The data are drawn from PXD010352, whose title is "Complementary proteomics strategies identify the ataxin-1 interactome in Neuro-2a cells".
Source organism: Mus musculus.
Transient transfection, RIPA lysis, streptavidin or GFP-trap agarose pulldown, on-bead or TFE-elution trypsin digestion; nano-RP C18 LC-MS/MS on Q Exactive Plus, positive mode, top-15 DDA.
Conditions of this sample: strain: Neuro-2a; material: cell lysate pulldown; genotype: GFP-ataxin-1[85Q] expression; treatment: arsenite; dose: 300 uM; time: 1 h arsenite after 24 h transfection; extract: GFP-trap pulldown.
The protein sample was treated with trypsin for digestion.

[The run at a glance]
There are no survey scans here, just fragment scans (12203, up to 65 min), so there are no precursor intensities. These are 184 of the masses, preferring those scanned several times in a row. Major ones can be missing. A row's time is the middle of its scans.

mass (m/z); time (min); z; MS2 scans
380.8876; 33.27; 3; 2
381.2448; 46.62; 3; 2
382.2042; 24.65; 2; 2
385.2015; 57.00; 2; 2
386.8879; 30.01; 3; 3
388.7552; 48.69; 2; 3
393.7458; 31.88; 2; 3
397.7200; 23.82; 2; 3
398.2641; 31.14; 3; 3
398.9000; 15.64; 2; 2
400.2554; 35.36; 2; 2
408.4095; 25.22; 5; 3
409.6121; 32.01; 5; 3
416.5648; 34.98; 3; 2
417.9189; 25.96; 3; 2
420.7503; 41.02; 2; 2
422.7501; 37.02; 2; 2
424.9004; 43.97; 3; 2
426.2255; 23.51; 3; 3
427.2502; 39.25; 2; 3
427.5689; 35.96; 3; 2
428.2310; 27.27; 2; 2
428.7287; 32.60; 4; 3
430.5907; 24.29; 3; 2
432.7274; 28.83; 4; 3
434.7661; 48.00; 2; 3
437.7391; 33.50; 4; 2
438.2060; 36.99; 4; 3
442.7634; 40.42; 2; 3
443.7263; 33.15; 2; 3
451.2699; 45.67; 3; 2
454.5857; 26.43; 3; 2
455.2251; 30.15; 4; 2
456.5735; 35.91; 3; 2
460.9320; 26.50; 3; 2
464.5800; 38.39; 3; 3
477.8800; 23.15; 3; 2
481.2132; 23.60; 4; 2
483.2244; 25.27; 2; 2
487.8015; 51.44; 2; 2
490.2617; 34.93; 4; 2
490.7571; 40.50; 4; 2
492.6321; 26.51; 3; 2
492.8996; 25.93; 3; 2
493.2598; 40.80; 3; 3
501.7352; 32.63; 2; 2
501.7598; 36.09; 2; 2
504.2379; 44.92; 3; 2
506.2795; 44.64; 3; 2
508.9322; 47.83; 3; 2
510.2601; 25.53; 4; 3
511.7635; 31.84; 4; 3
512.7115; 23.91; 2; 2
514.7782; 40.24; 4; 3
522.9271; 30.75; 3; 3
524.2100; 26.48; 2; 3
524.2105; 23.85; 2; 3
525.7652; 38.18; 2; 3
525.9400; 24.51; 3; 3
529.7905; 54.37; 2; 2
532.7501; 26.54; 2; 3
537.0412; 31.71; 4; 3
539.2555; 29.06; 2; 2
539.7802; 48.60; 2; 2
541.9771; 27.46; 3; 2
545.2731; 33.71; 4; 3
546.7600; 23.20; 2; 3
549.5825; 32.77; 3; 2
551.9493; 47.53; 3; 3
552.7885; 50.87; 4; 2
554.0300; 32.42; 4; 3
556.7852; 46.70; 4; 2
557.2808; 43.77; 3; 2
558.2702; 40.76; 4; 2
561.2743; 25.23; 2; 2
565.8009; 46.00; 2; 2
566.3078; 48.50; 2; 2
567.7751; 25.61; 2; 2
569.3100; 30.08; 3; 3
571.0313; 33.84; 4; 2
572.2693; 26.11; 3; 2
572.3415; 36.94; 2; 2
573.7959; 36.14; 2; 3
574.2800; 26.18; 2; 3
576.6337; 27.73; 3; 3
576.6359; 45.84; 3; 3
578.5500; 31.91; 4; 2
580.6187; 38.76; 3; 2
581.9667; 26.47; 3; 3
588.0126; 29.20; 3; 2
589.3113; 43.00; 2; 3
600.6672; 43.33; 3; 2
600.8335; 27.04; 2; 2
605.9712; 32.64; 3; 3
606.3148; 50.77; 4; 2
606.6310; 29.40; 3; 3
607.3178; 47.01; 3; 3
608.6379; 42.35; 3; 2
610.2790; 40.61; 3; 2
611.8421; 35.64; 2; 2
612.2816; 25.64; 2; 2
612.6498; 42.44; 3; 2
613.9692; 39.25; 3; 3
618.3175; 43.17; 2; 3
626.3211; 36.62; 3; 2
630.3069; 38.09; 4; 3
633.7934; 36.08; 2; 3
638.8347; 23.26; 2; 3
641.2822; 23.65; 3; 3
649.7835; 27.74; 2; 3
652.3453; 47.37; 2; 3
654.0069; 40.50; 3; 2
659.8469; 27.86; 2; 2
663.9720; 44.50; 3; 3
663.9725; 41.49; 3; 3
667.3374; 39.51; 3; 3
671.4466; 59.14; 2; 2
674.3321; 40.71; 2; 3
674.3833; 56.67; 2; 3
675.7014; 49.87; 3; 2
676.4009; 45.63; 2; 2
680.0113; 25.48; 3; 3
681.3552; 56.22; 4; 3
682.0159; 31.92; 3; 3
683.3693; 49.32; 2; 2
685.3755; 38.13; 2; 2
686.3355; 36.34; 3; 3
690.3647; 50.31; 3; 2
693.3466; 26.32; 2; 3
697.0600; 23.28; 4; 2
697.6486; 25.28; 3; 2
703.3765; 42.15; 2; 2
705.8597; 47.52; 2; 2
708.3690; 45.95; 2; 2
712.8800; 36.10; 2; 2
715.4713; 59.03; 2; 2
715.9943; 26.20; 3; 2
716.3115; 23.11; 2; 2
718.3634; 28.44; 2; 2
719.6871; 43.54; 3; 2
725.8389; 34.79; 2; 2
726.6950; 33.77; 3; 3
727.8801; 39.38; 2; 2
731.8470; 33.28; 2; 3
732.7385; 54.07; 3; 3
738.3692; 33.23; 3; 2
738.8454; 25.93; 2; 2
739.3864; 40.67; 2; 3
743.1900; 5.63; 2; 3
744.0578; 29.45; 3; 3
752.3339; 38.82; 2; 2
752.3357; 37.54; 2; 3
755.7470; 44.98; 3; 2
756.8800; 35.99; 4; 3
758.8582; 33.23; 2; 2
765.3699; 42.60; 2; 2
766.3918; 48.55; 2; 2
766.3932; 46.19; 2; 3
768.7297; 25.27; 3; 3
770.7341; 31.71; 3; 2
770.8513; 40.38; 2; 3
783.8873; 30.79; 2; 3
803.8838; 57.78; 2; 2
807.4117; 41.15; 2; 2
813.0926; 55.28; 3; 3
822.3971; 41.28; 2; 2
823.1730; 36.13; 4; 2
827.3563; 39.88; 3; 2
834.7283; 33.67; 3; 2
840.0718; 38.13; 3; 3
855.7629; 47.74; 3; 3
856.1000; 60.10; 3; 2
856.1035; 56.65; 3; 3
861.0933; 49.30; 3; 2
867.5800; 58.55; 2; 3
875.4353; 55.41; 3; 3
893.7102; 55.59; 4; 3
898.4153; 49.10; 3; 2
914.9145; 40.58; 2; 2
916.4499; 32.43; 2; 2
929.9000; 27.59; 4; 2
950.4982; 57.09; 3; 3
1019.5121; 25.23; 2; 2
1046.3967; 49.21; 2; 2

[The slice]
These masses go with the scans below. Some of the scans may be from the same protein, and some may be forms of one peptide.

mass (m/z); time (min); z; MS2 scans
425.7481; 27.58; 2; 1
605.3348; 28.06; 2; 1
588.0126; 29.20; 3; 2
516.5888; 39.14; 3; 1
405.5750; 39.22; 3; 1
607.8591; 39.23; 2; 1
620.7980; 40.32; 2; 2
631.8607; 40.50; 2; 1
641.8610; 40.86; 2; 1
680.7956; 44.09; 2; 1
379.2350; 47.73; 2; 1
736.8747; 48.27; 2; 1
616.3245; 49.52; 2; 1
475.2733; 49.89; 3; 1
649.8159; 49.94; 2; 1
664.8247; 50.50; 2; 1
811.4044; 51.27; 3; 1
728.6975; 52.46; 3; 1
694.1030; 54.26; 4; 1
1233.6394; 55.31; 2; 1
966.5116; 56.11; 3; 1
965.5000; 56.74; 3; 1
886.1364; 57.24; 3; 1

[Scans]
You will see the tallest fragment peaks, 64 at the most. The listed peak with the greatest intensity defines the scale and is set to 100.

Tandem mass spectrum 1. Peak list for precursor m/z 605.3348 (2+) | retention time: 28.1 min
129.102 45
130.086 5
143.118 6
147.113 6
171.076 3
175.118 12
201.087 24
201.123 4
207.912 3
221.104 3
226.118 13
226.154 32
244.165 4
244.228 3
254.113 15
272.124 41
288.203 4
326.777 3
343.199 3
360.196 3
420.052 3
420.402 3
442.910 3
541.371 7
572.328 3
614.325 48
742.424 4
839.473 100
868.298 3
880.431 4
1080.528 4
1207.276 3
Peptide call: EAAVPKPSAPSR (high)
Marked peaks:
175.12 → y1
614.33 → y6
742.42 → y7
839.47 → y8
201.09 → b2
272.12 → b3
254.11 → b3-H2O
226.15 → internal PK

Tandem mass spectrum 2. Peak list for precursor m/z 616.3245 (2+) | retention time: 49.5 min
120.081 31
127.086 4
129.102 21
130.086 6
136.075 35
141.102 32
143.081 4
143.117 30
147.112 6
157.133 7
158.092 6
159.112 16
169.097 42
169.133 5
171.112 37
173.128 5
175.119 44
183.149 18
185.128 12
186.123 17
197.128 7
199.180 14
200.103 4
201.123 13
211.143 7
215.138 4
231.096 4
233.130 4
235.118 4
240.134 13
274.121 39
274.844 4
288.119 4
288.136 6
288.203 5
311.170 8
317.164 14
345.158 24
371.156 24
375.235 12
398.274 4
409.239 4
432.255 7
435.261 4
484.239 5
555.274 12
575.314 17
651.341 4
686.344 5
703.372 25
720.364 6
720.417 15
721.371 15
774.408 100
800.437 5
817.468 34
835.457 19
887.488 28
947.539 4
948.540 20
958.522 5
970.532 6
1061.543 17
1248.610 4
Peptide call: GLCAIAQAESLR (high)
Marked peaks:
175.12 → y1
288.20 → y2
375.24 → y3
575.31 → y5
703.37 → y6
774.41 → y7
887.49 → y8
958.52 → y9
1061.54 → y10
171.11 → b2
274.12 → b3
345.16 → b4
158.09 → y1-NH3
686.34 → y6-NH3
143.12 → a2
317.16 → a4
157.13 → internal AI-CO
173.13 → internal SL-CO
185.13 → internal AI
200.10 → internal AQ
201.12 → internal SL
288.12 → internal AES
288.14 → internal LCA

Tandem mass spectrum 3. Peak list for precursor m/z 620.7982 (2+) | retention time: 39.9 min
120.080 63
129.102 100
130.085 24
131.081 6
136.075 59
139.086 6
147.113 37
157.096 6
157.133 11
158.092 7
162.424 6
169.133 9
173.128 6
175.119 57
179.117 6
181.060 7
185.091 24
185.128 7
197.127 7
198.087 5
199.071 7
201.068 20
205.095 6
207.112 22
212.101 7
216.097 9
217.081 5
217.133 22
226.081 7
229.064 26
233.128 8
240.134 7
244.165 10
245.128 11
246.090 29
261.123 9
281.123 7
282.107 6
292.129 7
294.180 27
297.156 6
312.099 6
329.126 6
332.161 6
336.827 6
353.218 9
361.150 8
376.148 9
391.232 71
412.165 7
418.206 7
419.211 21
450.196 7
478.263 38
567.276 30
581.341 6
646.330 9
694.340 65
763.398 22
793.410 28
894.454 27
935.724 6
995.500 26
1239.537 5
Peptide call: MNTTVSESPFK (high)
Marked peaks:
147.11 → y1
294.18 → y2
391.23 → y3
478.26 → y4
694.34 → y6
793.41 → y7
894.45 → y8
995.50 → y9
246.09 → b2
129.10 → y1-H2O
130.09 → y1-NH3
229.06 → b2-NH3
329.13 → b3-H2O
157.10 → internal SP-CO
185.09 → internal SP
198.09 → internal NT-H2O
199.07 → internal SE-H2O
216.10 → internal NT
217.08 → internal SE
217.13 → internal PF-CO
245.13 → internal PF
332.16 → internal SPF
120.08 → immonium F

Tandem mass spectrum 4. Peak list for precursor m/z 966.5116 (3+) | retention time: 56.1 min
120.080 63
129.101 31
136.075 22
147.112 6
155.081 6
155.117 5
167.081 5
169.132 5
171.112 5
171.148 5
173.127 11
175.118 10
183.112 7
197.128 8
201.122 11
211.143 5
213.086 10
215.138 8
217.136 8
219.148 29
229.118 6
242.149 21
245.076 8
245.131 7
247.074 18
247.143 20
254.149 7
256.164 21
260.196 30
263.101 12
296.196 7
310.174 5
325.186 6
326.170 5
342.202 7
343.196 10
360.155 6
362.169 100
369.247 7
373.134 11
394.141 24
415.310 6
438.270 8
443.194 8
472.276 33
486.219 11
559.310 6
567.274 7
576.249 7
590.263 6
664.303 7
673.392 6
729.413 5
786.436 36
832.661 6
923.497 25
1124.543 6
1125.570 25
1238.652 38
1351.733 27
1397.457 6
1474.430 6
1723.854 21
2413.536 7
Peptide call: VFDMLTVAALIDEQILCVHGGLSPDIK (high)
Marked peaks:
147.11 → y1
260.20 → y2
472.28 → y4
559.31 → y5
729.41 → y7
786.44 → y8
923.50 → y9
1125.57 → y11
1238.65 → y12
1351.73 → y13
1723.85 → y16
247.14 → b2
362.17 → b3
129.10 → y1-H2O
219.15 → a2
171.11 → internal VA
173.13 → internal TV-CO
183.11 → internal TV-H2O
197.13 → internal LT-H2O
201.12 → internal TV
213.09 → internal PD
215.14 → internal LT
217.14 → internal ML-CO
229.12 → internal ID
242.15 → internal QI
245.08 → internal DE
245.13 → internal ML
247.07 → internal DM
256.16 → internal AAL
263.10 → internal FD
326.17 → internal PDI
342.20 → internal LID
343.20 → internal TVAA
360.16 → internal DML
369.25 → internal AALI
373.13 → internal DEQ
394.14 → internal FDM
486.22 → internal IDEQ
120.08 → immonium F

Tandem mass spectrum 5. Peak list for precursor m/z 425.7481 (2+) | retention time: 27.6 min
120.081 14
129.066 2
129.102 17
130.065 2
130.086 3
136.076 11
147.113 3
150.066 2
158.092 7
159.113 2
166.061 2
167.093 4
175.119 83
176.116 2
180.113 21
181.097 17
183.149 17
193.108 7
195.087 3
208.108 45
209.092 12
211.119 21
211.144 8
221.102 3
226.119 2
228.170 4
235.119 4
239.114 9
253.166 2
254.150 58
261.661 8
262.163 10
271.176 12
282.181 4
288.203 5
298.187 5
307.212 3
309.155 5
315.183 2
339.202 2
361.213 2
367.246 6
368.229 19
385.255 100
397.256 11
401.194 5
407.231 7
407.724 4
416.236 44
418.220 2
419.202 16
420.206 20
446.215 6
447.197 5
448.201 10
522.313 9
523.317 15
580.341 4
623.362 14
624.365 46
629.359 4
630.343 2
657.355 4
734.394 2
Peptide call: [-17.0265]-QPRTPIR (fairly high)
Marked peaks:
175.12 → y1
288.20 → y2
385.26 → y3
209.09 → b2
158.09 → y1-NH3
271.18 → y2-NH3
367.25 → y3-H2O
368.23 → y3-NH3
181.10 → a2

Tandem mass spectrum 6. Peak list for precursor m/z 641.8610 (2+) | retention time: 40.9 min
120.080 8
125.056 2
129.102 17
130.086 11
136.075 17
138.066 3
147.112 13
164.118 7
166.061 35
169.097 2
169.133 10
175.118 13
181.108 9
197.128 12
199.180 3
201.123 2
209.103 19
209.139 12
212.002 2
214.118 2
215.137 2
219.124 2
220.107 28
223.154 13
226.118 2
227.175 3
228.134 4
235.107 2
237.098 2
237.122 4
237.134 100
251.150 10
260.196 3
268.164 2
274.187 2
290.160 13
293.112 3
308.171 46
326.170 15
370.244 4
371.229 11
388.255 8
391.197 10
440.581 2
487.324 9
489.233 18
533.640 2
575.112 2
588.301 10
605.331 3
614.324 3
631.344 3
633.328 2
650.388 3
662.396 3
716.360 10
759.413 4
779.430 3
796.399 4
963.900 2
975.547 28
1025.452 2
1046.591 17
Peptide call: VHAPVEYVQIK (high)
Marked peaks:
147.11 → y1
260.20 → y2
388.26 → y3
487.32 → y4
650.39 → y5
779.43 → y6
975.55 → y8
1046.59 → y9
237.13 → b2
308.17 → b3
633.33 → b6
796.40 → b7
129.10 → y1-H2O
130.09 → y1-NH3
370.24 → y3-H2O
371.23 → y3-NH3
219.12 → b2-H2O
290.16 → b3-H2O
209.14 → a2
169.10 → internal AP
169.13 → internal PV-CO
181.11 → internal HA-CO
197.13 → internal PV
209.10 → internal HA
228.13 → internal VQ
268.16 → internal APV
293.11 → internal EY
326.17 → internal PVE
391.20 → internal YVQ
489.23 → internal PVEY
588.30 → internal PVEYV
716.36 → internal PVEYVQ
136.08 → immonium Y

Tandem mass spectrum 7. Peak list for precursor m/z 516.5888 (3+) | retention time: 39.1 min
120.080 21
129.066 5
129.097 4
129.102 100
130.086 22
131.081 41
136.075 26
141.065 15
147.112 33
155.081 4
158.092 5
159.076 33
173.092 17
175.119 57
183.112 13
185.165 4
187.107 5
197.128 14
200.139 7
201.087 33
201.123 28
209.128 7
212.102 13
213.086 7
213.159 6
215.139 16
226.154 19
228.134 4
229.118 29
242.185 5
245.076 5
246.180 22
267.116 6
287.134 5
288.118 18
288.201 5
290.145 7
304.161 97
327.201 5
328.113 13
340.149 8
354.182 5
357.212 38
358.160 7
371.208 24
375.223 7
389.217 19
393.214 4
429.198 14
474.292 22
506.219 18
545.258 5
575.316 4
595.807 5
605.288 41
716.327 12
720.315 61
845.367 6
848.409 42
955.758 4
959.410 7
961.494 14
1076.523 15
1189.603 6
Peptide call: ASAELDIKDVSDER (high)
Marked peaks:
175.12 → y1
304.16 → y2
506.22 → y4
605.29 → y5
720.32 → y6
848.41 → y7
961.49 → y8
1076.52 → y9
1189.60 → y10
159.08 → b2
158.09 → y1-NH3
287.13 → y2-NH3
141.07 → b2-H2O
212.10 → b3-H2O
131.08 → a2
288.12 → internal SAE
340.15 → internal ELD-H2O
357.21 → internal DIK
358.16 → internal ELD
429.20 → internal AELD

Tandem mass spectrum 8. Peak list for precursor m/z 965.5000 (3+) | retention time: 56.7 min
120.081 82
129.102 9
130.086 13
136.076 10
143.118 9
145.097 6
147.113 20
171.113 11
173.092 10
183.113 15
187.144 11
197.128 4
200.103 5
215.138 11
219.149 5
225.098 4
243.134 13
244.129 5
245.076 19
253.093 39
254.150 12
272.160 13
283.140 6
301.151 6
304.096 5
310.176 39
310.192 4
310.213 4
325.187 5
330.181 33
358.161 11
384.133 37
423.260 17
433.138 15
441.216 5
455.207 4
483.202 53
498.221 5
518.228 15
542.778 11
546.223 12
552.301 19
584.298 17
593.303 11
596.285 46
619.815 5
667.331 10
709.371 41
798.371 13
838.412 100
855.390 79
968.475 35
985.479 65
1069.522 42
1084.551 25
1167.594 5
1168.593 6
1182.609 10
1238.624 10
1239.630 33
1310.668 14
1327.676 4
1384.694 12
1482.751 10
Peptide call: no peptide assigned

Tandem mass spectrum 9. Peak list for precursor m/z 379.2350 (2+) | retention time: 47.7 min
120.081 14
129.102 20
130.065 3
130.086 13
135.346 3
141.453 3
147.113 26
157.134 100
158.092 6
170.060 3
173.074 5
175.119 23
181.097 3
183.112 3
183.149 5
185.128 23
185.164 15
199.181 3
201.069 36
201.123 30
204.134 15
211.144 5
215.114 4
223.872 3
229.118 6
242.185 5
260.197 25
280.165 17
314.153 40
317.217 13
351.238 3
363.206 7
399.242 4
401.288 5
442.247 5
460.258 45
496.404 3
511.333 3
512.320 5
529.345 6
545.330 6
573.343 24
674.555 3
Peptide call: AILPCIK (low) or AIIPCIK (low)
The sequence fits with Ile and with Leu.
Marked peaks (first sequence):
147.11 → y1
260.20 → y2
363.21 → y3
460.26 → y4
573.34 → y5
185.13 → b2
129.10 → y1-H2O
130.09 → y1-NH3
242.19 → y2-H2O
442.25 → y4-H2O
157.13 → a2
173.07 → internal PC-CO
183.15 → internal LP-CO
201.07 → internal PC
211.14 → internal LP
314.15 → internal LPC

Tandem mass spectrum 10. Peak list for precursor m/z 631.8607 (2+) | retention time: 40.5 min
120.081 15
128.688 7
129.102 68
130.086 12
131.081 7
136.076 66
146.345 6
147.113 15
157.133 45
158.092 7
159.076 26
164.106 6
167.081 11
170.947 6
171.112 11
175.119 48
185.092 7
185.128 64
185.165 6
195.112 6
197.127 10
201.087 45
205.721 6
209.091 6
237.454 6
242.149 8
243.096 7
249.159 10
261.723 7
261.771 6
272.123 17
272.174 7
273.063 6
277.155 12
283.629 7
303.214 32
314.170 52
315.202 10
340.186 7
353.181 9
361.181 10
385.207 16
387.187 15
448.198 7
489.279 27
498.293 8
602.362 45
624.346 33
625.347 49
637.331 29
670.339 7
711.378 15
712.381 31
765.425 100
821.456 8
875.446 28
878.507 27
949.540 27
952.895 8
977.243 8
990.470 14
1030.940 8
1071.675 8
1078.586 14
Peptide call: LAEALYIADRK (high)
Marked peaks:
147.11 → y1
303.21 → y2
489.28 → y4
602.36 → y5
765.43 → y6
878.51 → y7
949.54 → y8
1078.59 → y9
185.13 → b2
314.17 → b3
385.21 → b4
498.29 → b5
129.10 → y1-H2O
130.09 → y1-NH3
157.13 → a2
201.09 → internal AE
249.16 → internal LY-CO
272.12 → internal AEA
277.16 → internal LY
136.08 → immonium Y

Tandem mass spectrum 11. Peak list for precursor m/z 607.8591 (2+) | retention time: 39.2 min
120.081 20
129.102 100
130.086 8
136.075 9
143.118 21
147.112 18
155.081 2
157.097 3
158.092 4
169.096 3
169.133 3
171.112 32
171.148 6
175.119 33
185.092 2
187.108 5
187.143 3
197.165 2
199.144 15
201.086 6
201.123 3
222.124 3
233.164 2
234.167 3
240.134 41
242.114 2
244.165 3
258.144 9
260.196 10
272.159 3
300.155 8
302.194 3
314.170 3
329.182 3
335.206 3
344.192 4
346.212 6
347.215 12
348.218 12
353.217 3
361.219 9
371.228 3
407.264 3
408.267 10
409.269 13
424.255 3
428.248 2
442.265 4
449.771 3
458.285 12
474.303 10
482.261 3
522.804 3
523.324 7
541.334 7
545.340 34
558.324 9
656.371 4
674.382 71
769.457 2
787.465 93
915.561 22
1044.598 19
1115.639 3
Peptide call: VAEKLEALSVR (high)
Marked peaks:
175.12 → y1
361.22 → y3
474.30 → y4
545.34 → y5
674.38 → y6
787.47 → y7
915.56 → y8
458.29 → y8²⁺
1044.60 → y9
522.80 → y9²⁺
1115.64 → y10
558.32 → y10²⁺
171.11 → b2
300.16 → b3
428.25 → b4
541.33 → b5
158.09 → y1-NH3
344.19 → y3-NH3
656.37 → y6-H2O
329.18 → y6-NH3²⁺
769.46 → y7-H2O
449.77 → y8-NH3²⁺
523.32 → b5-H2O
143.12 → a2
272.16 → a3
169.10 → internal SV-H2O
187.11 → internal SV
201.09 → internal AE
201.12 → internal LS
240.13 → internal EK-H2O
258.14 → internal EK
314.17 → internal LEA
353.22 → internal EKL-H2O
371.23 → internal EKL
442.27 → internal AEKL

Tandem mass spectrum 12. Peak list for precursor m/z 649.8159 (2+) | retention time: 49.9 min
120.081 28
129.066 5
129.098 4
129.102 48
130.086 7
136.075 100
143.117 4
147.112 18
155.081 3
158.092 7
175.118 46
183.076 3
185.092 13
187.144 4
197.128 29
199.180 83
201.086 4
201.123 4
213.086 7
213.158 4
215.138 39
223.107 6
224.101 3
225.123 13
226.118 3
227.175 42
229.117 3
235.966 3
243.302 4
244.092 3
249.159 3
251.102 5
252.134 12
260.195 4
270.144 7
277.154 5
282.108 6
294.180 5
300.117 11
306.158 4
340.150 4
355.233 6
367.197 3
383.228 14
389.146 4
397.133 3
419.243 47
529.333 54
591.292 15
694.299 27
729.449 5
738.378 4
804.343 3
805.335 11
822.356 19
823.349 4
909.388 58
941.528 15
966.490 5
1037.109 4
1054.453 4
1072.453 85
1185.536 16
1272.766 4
Peptide call: ILYSQCGDLMR (high)
Marked peaks:
175.12 → y1
306.16 → y2
419.24 → y3
591.29 → y5
694.30 → y6
822.36 → y7
909.39 → y8
1072.45 → y9
1185.54 → y10
227.18 → b2
158.09 → y1-NH3
804.34 → y7-H2O
805.34 → y7-NH3
199.18 → a2
201.12 → internal DL-CO
223.11 → internal YS-CO
229.12 → internal DL
249.16 → internal LY-CO
251.10 → internal YS
277.15 → internal LY
389.15 → internal CGDL
136.08 → immonium Y

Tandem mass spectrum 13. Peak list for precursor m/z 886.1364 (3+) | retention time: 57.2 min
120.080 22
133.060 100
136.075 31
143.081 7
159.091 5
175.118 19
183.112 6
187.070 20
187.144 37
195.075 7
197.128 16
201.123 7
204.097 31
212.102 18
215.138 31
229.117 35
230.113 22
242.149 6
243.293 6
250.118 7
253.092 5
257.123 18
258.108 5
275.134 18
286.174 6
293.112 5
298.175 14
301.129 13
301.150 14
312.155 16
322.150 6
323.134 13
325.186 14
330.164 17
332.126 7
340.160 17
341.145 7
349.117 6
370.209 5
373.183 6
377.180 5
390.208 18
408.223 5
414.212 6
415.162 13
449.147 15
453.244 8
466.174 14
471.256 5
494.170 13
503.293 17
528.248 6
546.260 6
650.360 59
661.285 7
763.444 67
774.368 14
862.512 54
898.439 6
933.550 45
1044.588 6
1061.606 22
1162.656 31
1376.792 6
Peptide call: LDTLCDLYETLTITQAVIFINTR (low) or LDTLCDLYETLTITQAVIFLNTR (low)
The sequence fits with Ile and with Leu.
Marked peaks (first sequence):
175.12 → y1
390.21 → y3
503.29 → y4
650.36 → y5
763.44 → y6
862.51 → y7
933.55 → y8
1061.61 → y9
1162.66 → y10
1376.79 → y12
229.12 → b2
330.16 → b3
546.26 → b5
661.29 → b6
774.37 → b7
373.18 → y3-NH3
1044.59 → y9-NH3
312.16 → b3-H2O
528.25 → b5-H2O
201.12 → a2
187.14 → internal TL-CO
197.13 → internal TL-H2O
212.10 → internal TQ-H2O
215.14 → internal TL
230.11 → internal TQ
293.11 → internal YE
301.15 → internal TQA
332.13 → internal LCD
120.08 → immonium F
136.08 → immonium Y

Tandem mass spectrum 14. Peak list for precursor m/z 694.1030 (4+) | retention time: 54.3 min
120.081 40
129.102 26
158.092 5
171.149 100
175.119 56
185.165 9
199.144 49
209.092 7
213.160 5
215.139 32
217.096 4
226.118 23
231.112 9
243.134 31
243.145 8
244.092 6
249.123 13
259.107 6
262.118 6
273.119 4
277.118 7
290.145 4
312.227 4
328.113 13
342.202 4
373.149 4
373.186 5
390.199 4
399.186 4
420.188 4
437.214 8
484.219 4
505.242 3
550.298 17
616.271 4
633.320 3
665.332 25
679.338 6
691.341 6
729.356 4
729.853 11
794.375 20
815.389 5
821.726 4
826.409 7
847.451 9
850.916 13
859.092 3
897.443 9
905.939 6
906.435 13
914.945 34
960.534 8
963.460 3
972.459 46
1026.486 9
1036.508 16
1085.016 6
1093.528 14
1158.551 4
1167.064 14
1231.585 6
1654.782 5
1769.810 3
Peptide call: VVIEFNKDQLEEFREAFELFDR (high)
Marked peaks:
175.12 → y1
290.15 → y2
437.21 → y3
550.30 → y4
679.34 → y5
826.41 → y6
897.44 → y7
1026.49 → y8
665.33 → y10²⁺
729.85 → y11²⁺
794.38 → y12²⁺
850.92 → y13²⁺
914.95 → y14²⁺
972.46 → y15²⁺
1036.51 → y16²⁺
691.34 → y16³⁺
1093.53 → y17²⁺
729.36 → y17³⁺
1167.06 → y18²⁺
1231.59 → y19²⁺
859.09 → y20³⁺
199.14 → b2
312.23 → b3
158.09 → y1-NH3
273.12 → y2-NH3
420.19 → y3-NH3
905.94 → y14-H2O²⁺
906.44 → y14-NH3²⁺
963.46 → y15-H2O²⁺
1085.02 → y17-NH3²⁺
1158.55 → y18-NH3²⁺
171.15 → a2
185.17 → internal VI-CO
213.16 → internal VI
215.14 → internal IE-CO
243.13 → internal IE
243.15 → internal NK
244.09 → internal DQ
249.12 → internal EF-CO
259.11 → internal EF-H2O
262.12 → internal FN
277.12 → internal EF
342.20 → internal VIE
390.20 → internal IEF
505.24 → internal FNKD
120.08 → immonium F

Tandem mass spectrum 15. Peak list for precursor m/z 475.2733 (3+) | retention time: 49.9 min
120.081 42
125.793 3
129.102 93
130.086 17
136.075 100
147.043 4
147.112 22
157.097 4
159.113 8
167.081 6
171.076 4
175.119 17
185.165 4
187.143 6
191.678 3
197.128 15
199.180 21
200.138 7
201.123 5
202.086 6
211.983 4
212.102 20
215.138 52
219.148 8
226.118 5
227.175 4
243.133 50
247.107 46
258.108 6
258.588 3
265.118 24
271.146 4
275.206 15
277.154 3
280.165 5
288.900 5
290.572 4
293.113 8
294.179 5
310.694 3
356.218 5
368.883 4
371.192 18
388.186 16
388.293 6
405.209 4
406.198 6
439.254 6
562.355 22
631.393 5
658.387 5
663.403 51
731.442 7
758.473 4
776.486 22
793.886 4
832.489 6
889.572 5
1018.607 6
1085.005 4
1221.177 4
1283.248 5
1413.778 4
Peptide call: EYIEIITSSIKK (high)
Marked peaks:
147.11 → y1
275.21 → y2
388.29 → y3
562.36 → y5
663.40 → y6
776.49 → y7
889.57 → y8
1018.61 → y9
293.11 → b2
406.20 → b3
129.10 → y1-H2O
130.09 → y1-NH3
758.47 → y7-H2O
388.19 → b3-H2O
265.12 → a2
356.22 → internal IEI
136.08 → immonium Y

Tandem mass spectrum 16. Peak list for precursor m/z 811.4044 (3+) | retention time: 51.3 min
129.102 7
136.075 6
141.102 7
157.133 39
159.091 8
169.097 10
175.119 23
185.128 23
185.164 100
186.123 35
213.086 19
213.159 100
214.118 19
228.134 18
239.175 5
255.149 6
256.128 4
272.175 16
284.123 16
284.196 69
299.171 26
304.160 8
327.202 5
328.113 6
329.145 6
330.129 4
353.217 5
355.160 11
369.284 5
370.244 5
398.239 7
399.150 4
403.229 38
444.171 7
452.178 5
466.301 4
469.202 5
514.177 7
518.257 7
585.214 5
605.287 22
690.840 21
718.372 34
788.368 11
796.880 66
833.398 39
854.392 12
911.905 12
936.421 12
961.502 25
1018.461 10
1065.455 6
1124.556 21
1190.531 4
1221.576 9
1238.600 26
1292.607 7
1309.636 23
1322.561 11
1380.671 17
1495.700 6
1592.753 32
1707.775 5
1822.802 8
Peptide call: VIAINVDDPDAANYKDISDVER (high)
Marked peaks:
175.12 → y1
304.16 → y2
403.23 → y3
518.26 → y4
605.29 → y5
718.37 → y6
833.40 → y7
961.50 → y8
1124.56 → y9
1238.60 → y10
1309.64 → y11
1380.67 → y12
690.84 → y12²⁺
1495.70 → y13
1592.75 → y14
796.88 → y14²⁺
1707.78 → y15
854.39 → y15²⁺
1822.80 → y16
911.91 → y16²⁺
1018.46 → y18²⁺
213.16 → b2
284.20 → b3
1221.58 → y10-NH3
1292.61 → y11-NH3
788.37 → y14-NH3²⁺
185.16 → a2
157.13 → internal IA-CO
185.13 → internal IA
186.12 → internal NV-CO
213.09 → internal DP
214.12 → internal NV
228.13 → internal IN
284.12 → internal PDA
299.17 → internal AIN
327.20 → internal INV
328.11 → internal DDP
329.15 → internal NVD
330.13 → internal VDD
355.16 → internal PDAA
398.24 → internal AINV
399.15 → internal DPDA
444.17 → internal NVDD
469.20 → internal PDAAN
136.08 → immonium Y

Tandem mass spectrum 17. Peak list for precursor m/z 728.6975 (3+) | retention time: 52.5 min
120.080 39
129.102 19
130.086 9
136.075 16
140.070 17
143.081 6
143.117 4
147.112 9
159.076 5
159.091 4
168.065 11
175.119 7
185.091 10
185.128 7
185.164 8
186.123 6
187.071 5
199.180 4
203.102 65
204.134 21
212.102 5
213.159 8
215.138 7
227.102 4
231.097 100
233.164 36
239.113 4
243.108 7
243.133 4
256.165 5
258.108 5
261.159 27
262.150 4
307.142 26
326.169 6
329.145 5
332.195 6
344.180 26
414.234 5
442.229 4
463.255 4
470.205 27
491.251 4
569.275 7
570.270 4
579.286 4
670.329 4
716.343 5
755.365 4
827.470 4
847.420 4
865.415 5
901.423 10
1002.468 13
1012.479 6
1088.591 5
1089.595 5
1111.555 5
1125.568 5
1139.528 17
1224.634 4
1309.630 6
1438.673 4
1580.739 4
Peptide call: TELFIAAEGIHTGQFVYCGK (high)
Marked peaks:
147.11 → y1
204.13 → y2
307.14 → y3
470.21 → y4
569.28 → y5
716.34 → y6
901.42 → y8
1002.47 → y9
1139.53 → y10
570.27 → y10²⁺
1309.63 → y12
1438.67 → y13
755.37 → y14²⁺
1580.74 → y15
847.42 → y16²⁺
231.10 → b2
344.18 → b3
491.25 → b4
129.10 → y1-H2O
130.09 → y1-NH3
186.12 → y2-H2O
326.17 → b3-H2O
203.10 → a2
463.26 → a4
143.08 → internal AA
159.08 → internal TG
185.13 → internal IA
187.07 → internal EG
215.14 → internal EL-CO
233.16 → internal LF-CO
239.11 → internal HT
243.13 → internal EL
256.17 → internal IAA
258.11 → internal AEG
261.16 → internal LF
329.15 → internal AAEG
332.20 → internal FIA
120.08 → immonium F
136.08 → immonium Y

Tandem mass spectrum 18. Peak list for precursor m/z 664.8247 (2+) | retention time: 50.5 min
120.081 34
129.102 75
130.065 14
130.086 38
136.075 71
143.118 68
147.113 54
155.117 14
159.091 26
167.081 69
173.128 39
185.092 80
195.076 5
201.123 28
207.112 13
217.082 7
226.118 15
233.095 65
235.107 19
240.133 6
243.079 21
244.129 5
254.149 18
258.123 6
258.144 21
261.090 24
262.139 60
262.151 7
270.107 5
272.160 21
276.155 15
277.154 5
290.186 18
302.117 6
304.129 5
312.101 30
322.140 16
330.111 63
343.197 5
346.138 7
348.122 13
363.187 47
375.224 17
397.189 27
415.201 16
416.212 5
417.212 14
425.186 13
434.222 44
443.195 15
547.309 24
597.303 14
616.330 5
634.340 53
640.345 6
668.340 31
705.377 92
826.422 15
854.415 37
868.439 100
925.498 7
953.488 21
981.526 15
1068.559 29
Peptide call: EMSLYASLASEK (high)
Marked peaks:
147.11 → y1
276.16 → y2
363.19 → y3
434.22 → y4
547.31 → y5
634.34 → y6
705.38 → y7
868.44 → y8
981.53 → y9
1068.56 → y10
261.09 → b2
348.12 → b3
129.10 → y1-H2O
130.09 → y1-NH3
258.14 → y2-H2O
416.21 → y4-H2O
616.33 → y6-H2O
243.08 → b2-H2O
330.11 → b3-H2O
443.20 → b4-H2O
233.10 → a2
173.13 → internal SL-CO
201.12 → internal SL
207.11 → internal YA-CO
217.08 → internal SE
235.11 → internal YA
254.15 → internal ASL-H2O
272.16 → internal ASL
277.15 → internal LY
304.13 → internal YAS-H2O
322.14 → internal YAS
343.20 → internal ASLA
136.08 → immonium Y

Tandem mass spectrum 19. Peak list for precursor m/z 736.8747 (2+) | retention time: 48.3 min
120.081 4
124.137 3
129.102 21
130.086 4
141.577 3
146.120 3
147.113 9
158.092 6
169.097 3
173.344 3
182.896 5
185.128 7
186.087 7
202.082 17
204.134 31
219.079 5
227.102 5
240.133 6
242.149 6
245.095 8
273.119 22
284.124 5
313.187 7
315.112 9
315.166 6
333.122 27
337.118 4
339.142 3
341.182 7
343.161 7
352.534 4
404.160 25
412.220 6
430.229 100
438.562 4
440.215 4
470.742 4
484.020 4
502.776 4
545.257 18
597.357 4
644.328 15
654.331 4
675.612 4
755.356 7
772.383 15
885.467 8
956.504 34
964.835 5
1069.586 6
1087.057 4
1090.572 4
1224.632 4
Peptide call: MSNALAIQVDPEGK (high)
Marked peaks:
147.11 → y1
204.13 → y2
430.23 → y4
545.26 → y5
644.33 → y6
772.38 → y7
885.47 → y8
956.50 → y9
1069.59 → y10
219.08 → b2
333.12 → b3
404.16 → b4
129.10 → y1-H2O
130.09 → y1-NH3
315.17 → y3-H2O
412.22 → y4-H2O
755.36 → y7-NH3
315.11 → b3-H2O
158.09 → internal NA-CO
185.13 → internal AL
186.09 → internal NA
202.08 → internal SN
227.10 → internal PE
242.15 → internal IQ
273.12 → internal SNA
284.12 → internal PEG
313.19 → internal AIQ
343.16 → internal QVD
440.22 → internal QVDP

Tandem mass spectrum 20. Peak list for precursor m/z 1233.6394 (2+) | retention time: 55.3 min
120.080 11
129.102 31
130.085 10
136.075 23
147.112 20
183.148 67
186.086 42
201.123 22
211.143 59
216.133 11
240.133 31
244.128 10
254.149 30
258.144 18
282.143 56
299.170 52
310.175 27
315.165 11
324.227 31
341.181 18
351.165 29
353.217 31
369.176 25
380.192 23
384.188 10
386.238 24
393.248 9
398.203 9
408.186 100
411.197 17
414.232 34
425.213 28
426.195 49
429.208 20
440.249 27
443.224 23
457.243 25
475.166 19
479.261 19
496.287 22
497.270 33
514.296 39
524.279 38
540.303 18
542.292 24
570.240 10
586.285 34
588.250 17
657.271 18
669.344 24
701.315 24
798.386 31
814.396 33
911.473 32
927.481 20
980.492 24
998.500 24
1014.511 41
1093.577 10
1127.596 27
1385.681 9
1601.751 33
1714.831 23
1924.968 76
Peptide call: QGLSGVPILSEEELSLLDEFYK (high)
Marked peaks:
147.11 → y1
310.18 → y2
457.24 → y3
586.29 → y4
701.32 → y5
814.40 → y6
927.48 → y7
1014.51 → y8
1127.60 → y9
1385.68 → y11
1601.75 → y13
1714.83 → y14
1924.97 → y16
186.09 → b2
299.17 → b3
443.22 → b5
542.29 → b6
129.10 → y1-H2O
130.09 → y1-NH3
282.14 → b3-NH3
369.18 → b4-NH3
425.21 → b5-H2O
426.20 → b5-NH3
524.28 → b6-H2O
514.30 → a6
183.15 → internal PI-CO
201.12 → internal LS
211.14 → internal PI
240.13 → internal GLS-H2O
244.13 → internal SGV
254.15 → internal GVP
258.14 → internal GLS
315.17 → internal GLSG
324.23 → internal PIL
341.18 → internal SGVP
475.17 → internal SEEE
540.30 → internal PILSE
669.34 → internal PILSEE
120.08 → immonium F
136.08 → immonium Y

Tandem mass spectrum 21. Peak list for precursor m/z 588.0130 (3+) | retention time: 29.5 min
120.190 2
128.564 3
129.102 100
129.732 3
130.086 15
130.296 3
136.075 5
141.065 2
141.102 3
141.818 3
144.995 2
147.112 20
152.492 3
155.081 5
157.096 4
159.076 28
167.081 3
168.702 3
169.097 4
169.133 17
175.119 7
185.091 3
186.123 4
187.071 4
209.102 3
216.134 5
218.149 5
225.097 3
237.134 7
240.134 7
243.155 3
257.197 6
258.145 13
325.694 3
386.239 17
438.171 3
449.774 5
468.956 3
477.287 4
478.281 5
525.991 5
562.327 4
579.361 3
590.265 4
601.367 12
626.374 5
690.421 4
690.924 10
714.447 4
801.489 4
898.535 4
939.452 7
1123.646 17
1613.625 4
Peptide call: DAPVKKPAGPSISKPAAK (high)
Marked peaks:
147.11 → y1
218.15 → y2
386.24 → y4
601.37 → y6
714.45 → y7
801.49 → y8
898.54 → y9
449.77 → y9²⁺
478.28 → y10²⁺
1123.65 → y12
562.33 → y12²⁺
626.37 → y13²⁺
690.42 → y14²⁺
525.99 → y16³⁺
187.07 → b2
129.10 → y1-H2O
130.09 → y1-NH3
159.08 → a2
240.13 → internal PAA

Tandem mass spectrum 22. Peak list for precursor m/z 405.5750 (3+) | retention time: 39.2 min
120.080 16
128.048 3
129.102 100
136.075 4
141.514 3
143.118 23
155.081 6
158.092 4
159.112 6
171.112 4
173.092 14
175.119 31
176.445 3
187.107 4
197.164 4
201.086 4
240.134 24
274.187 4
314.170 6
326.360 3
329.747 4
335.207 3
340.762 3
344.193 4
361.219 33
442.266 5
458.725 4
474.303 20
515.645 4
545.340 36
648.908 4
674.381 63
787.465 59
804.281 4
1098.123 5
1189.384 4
The same neutral mass as scan 11, in a different charge state and at about the same time. Recurring here: scan 11's b2, y1, y3, y4, y5, y6 and y7.
Peptide call: VAEKLEALSVR (high)
Marked peaks:
175.12 → y1
274.19 → y2
361.22 → y3
474.30 → y4
545.34 → y5
674.38 → y6
787.47 → y7
171.11 → b2
158.09 → y1-NH3
344.19 → y3-NH3
143.12 → a2
159.11 → internal SV-CO
173.09 → internal AE-CO
187.11 → internal SV
201.09 → internal AE
314.17 → internal LEA
442.27 → internal AEKL

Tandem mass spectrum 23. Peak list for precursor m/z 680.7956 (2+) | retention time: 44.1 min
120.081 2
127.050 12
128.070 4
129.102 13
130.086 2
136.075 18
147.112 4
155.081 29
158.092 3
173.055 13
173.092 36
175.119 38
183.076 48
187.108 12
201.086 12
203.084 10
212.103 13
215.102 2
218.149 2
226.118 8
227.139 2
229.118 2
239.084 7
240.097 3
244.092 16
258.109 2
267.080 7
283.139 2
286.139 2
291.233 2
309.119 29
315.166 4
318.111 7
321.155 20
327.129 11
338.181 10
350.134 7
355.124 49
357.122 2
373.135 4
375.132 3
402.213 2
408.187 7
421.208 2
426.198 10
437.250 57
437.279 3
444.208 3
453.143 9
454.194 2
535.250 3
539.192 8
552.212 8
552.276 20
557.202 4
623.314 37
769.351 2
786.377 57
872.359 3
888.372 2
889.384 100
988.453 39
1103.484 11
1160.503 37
Peptide call: EAGDVCYADVYR (high)
Marked peaks:
175.12 → y1
338.18 → y2
437.25 → y3
552.28 → y4
623.31 → y5
786.38 → y6
889.38 → y7
988.45 → y8
1103.48 → y9
1160.50 → y10
201.09 → b2
258.11 → b3
373.14 → b4
158.09 → y1-NH3
321.16 → y2-NH3
535.25 → y4-NH3
769.35 → y6-NH3
872.36 → y7-NH3
183.08 → b2-H2O
240.10 → b3-H2O
355.12 → b4-H2O
454.19 → b5-H2O
557.20 → b6-H2O
173.09 → a2
173.06 → internal GD
187.11 → internal DV-CO
203.08 → internal VC
215.10 → internal DV
239.08 → internal CY-CO
244.09 → internal AGD
267.08 → internal CY
286.14 → internal ADV
318.11 → internal DVC
350.13 → internal YAD
375.13 → internal GDVC
453.14 → internal CYAD
136.08 → immonium Y

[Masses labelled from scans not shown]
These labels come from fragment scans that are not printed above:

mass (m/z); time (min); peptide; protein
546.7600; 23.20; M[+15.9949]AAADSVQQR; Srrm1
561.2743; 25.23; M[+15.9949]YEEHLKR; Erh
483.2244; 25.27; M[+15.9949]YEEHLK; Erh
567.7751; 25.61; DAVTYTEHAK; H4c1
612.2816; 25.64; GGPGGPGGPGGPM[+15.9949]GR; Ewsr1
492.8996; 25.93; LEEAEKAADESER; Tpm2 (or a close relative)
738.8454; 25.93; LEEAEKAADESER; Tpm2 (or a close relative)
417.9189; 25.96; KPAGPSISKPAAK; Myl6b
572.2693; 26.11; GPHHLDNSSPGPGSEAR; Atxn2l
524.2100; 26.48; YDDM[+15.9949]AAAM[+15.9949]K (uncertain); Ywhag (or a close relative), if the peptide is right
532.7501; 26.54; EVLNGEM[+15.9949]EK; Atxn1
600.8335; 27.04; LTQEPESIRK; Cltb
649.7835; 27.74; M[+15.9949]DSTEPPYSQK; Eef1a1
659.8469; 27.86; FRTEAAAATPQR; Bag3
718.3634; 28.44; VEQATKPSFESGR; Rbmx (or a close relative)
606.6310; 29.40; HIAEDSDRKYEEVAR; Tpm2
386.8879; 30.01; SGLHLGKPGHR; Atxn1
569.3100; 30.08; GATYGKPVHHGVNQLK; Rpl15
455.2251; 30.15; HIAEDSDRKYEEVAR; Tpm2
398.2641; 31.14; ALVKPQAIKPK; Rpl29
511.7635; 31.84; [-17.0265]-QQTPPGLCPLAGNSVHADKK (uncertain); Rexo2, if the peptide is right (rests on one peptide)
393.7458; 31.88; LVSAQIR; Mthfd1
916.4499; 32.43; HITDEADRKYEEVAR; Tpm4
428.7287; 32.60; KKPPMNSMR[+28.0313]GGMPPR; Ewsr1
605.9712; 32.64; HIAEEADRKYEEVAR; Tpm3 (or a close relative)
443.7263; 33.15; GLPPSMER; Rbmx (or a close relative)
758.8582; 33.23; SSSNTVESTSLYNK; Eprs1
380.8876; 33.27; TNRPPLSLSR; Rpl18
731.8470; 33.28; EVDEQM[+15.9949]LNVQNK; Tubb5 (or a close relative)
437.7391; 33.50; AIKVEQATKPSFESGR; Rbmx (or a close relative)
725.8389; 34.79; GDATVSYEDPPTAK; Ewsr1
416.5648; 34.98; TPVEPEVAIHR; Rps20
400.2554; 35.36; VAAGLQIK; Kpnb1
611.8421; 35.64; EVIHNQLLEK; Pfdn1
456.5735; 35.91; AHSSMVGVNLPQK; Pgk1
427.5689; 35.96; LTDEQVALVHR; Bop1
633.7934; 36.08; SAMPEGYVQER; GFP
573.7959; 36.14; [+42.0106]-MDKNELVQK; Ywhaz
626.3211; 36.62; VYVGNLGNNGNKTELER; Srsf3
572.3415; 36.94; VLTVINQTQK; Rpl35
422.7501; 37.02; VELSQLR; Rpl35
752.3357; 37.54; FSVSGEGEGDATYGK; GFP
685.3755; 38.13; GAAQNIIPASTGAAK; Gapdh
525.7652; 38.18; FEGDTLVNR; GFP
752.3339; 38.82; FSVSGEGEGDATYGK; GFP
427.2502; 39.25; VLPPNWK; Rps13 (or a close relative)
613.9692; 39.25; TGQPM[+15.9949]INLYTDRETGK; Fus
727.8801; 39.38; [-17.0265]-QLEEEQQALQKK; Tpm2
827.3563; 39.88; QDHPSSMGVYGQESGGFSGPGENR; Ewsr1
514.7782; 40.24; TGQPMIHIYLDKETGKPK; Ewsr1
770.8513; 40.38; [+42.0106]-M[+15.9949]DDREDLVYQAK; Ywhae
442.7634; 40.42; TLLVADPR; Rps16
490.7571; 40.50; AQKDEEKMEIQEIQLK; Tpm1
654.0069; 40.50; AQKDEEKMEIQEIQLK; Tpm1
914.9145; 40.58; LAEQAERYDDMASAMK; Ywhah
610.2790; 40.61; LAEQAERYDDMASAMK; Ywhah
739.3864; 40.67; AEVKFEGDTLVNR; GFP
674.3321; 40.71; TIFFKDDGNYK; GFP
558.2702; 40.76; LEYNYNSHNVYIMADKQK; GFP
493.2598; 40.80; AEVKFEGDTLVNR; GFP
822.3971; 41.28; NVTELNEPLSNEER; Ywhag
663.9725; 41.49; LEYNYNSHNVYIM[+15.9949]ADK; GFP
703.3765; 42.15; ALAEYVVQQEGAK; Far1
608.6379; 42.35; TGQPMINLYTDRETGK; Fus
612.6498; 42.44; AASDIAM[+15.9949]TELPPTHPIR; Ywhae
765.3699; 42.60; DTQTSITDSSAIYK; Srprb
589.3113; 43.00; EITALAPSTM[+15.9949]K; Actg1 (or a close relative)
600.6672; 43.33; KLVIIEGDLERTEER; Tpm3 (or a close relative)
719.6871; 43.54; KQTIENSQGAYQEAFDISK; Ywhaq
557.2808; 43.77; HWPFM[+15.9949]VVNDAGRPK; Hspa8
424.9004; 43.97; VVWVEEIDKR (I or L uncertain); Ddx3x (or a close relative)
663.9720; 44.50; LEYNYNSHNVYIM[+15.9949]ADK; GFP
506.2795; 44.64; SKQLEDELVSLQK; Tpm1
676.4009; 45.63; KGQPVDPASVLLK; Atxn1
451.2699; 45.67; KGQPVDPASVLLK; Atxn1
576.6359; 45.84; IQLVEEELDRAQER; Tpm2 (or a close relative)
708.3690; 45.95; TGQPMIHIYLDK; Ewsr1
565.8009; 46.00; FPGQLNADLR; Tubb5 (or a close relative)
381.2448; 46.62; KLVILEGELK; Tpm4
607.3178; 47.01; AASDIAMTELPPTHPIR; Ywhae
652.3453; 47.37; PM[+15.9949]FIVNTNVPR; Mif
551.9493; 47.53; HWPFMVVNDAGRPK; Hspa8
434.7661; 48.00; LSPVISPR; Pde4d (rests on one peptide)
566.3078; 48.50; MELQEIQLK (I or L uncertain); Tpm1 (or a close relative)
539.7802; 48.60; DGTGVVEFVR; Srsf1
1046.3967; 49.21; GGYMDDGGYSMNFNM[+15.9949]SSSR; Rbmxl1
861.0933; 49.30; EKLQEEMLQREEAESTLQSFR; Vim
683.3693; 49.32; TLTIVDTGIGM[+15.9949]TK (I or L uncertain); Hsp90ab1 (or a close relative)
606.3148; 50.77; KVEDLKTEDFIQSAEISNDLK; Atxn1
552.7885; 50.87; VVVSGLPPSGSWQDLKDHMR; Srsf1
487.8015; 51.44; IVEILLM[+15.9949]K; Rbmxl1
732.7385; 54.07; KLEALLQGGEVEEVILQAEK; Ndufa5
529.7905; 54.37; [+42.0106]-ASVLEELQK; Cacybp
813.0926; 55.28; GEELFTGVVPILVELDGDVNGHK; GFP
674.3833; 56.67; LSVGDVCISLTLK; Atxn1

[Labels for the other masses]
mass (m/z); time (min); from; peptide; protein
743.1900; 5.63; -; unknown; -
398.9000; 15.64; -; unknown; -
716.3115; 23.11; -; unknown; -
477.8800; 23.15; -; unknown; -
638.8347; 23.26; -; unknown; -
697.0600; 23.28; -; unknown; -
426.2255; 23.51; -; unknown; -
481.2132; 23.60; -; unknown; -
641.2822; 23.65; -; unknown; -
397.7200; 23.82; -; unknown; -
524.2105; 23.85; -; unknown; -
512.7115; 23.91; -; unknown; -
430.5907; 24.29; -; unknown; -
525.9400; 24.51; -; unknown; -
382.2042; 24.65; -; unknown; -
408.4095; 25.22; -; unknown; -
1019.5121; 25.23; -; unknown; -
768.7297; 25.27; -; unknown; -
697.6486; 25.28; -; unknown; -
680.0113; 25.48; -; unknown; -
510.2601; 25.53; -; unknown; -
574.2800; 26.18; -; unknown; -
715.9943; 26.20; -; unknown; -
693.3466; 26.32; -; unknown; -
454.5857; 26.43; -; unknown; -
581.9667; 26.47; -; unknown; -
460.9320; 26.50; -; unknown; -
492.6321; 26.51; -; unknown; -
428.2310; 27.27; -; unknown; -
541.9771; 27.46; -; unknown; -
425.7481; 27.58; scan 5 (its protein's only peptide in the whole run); [-17.0265]-QPRTPIR; Pde4a (rests on one peptide)
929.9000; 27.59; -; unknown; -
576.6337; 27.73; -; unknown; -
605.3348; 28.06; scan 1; EAAVPKPSAPSR; Nop2
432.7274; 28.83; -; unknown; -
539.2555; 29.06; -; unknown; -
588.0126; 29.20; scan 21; DAPVKKPAGPSISKPAAK; Myl6b
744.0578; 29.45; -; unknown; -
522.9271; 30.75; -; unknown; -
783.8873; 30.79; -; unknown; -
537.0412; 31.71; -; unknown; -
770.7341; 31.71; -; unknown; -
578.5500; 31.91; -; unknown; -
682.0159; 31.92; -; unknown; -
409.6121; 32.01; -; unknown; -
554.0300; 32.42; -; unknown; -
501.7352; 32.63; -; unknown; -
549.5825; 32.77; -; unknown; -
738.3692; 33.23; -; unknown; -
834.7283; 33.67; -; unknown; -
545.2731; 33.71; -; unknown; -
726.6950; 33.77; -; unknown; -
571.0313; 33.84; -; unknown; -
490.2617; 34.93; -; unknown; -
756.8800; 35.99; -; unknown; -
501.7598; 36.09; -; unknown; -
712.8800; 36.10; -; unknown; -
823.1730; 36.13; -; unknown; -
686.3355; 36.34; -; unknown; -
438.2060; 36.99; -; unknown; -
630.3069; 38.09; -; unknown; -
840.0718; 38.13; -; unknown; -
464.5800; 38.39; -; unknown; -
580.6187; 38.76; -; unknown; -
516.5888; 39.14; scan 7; ASAELDIKDVSDER; Map1b
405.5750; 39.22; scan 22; VAEKLEALSVR; Ranbp1
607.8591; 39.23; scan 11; VAEKLEALSVR; Ranbp1
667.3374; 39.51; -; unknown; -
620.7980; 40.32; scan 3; MNTTVSESPFK; Ppa1
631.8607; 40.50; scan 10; LAEALYIADRK; Snw1
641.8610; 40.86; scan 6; VHAPVEYVQIK; gag-pol
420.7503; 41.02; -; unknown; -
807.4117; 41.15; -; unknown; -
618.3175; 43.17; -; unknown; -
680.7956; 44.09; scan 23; EAGDVCYADVYR; Srsf1
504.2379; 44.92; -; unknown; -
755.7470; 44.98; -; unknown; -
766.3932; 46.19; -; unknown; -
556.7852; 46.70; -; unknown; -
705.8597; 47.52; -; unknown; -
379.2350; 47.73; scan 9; AILPCIK (I or L uncertain); Eif4a1 (or a close relative)
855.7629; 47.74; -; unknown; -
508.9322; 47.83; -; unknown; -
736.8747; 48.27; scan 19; MSNALAIQVDPEGK; Snw1
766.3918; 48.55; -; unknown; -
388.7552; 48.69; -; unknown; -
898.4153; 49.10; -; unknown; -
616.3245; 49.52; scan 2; GLCAIAQAESLR; Rps3
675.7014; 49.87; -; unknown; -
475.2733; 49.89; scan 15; EYIEIITSSIKK; Brk1
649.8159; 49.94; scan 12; ILYSQCGDLMR; Myl6b
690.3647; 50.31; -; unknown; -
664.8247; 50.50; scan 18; EMSLYASLASEK; Map1b
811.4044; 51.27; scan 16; VIAINVDDPDAANYKDISDVER; Ppa1
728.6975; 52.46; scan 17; TELFIAAEGIHTGQFVYCGK; Rpl8
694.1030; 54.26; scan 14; VVIEFNKDQLEEFREAFELFDR; Myl6b
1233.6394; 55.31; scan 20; QGLSGVPILSEEELSLLDEFYK; Caprin1
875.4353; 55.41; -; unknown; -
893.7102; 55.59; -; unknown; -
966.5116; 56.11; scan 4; VFDMLTVAALIDEQILCVHGGLSPDIK; Ppp6c
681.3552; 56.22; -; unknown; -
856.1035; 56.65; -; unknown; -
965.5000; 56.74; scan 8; unknown; -
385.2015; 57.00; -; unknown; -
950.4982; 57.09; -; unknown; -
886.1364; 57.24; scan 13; LDTLCDLYETLTITQAVIFINTR (I or L uncertain); Eif4a1 (or a close relative)
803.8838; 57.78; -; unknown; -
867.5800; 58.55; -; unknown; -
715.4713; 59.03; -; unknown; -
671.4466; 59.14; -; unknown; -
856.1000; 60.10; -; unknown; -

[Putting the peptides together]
- Scans 3 and 16: 2 peptides of Inorganic pyrophosphatase (Ppa1, Q9D819). These scans cover residues 156-177 and 243-253 of its 289 residues.
- Scans 7 and 18: 2 peptides of Microtubule-associated protein 1B (Map1b, P14873). These scans cover residues 1232-1245 and 1754-1765 of its 2464 residues.
- Scans 9 and 13: 2 peptides of Eukaryotic initiation factor 4A-I (Eif4a1, P60843). These scans cover residues 62-68 and 260-282 of its 406 residues. Each could also come from a close relative.
- Scans 10 and 19: 2 peptides of SNW domain-containing protein 1 (Snw1, Q9CSN1). These scans cover residues 82-95 and 287-297 of its 536 residues.
- Scans 12, 14 and 21: 3 peptides of Myosin light chain 6B (Myl6b, Q8CI43). These scans cover residues 6-23, 56-77 and 83-93 of its 207 residues.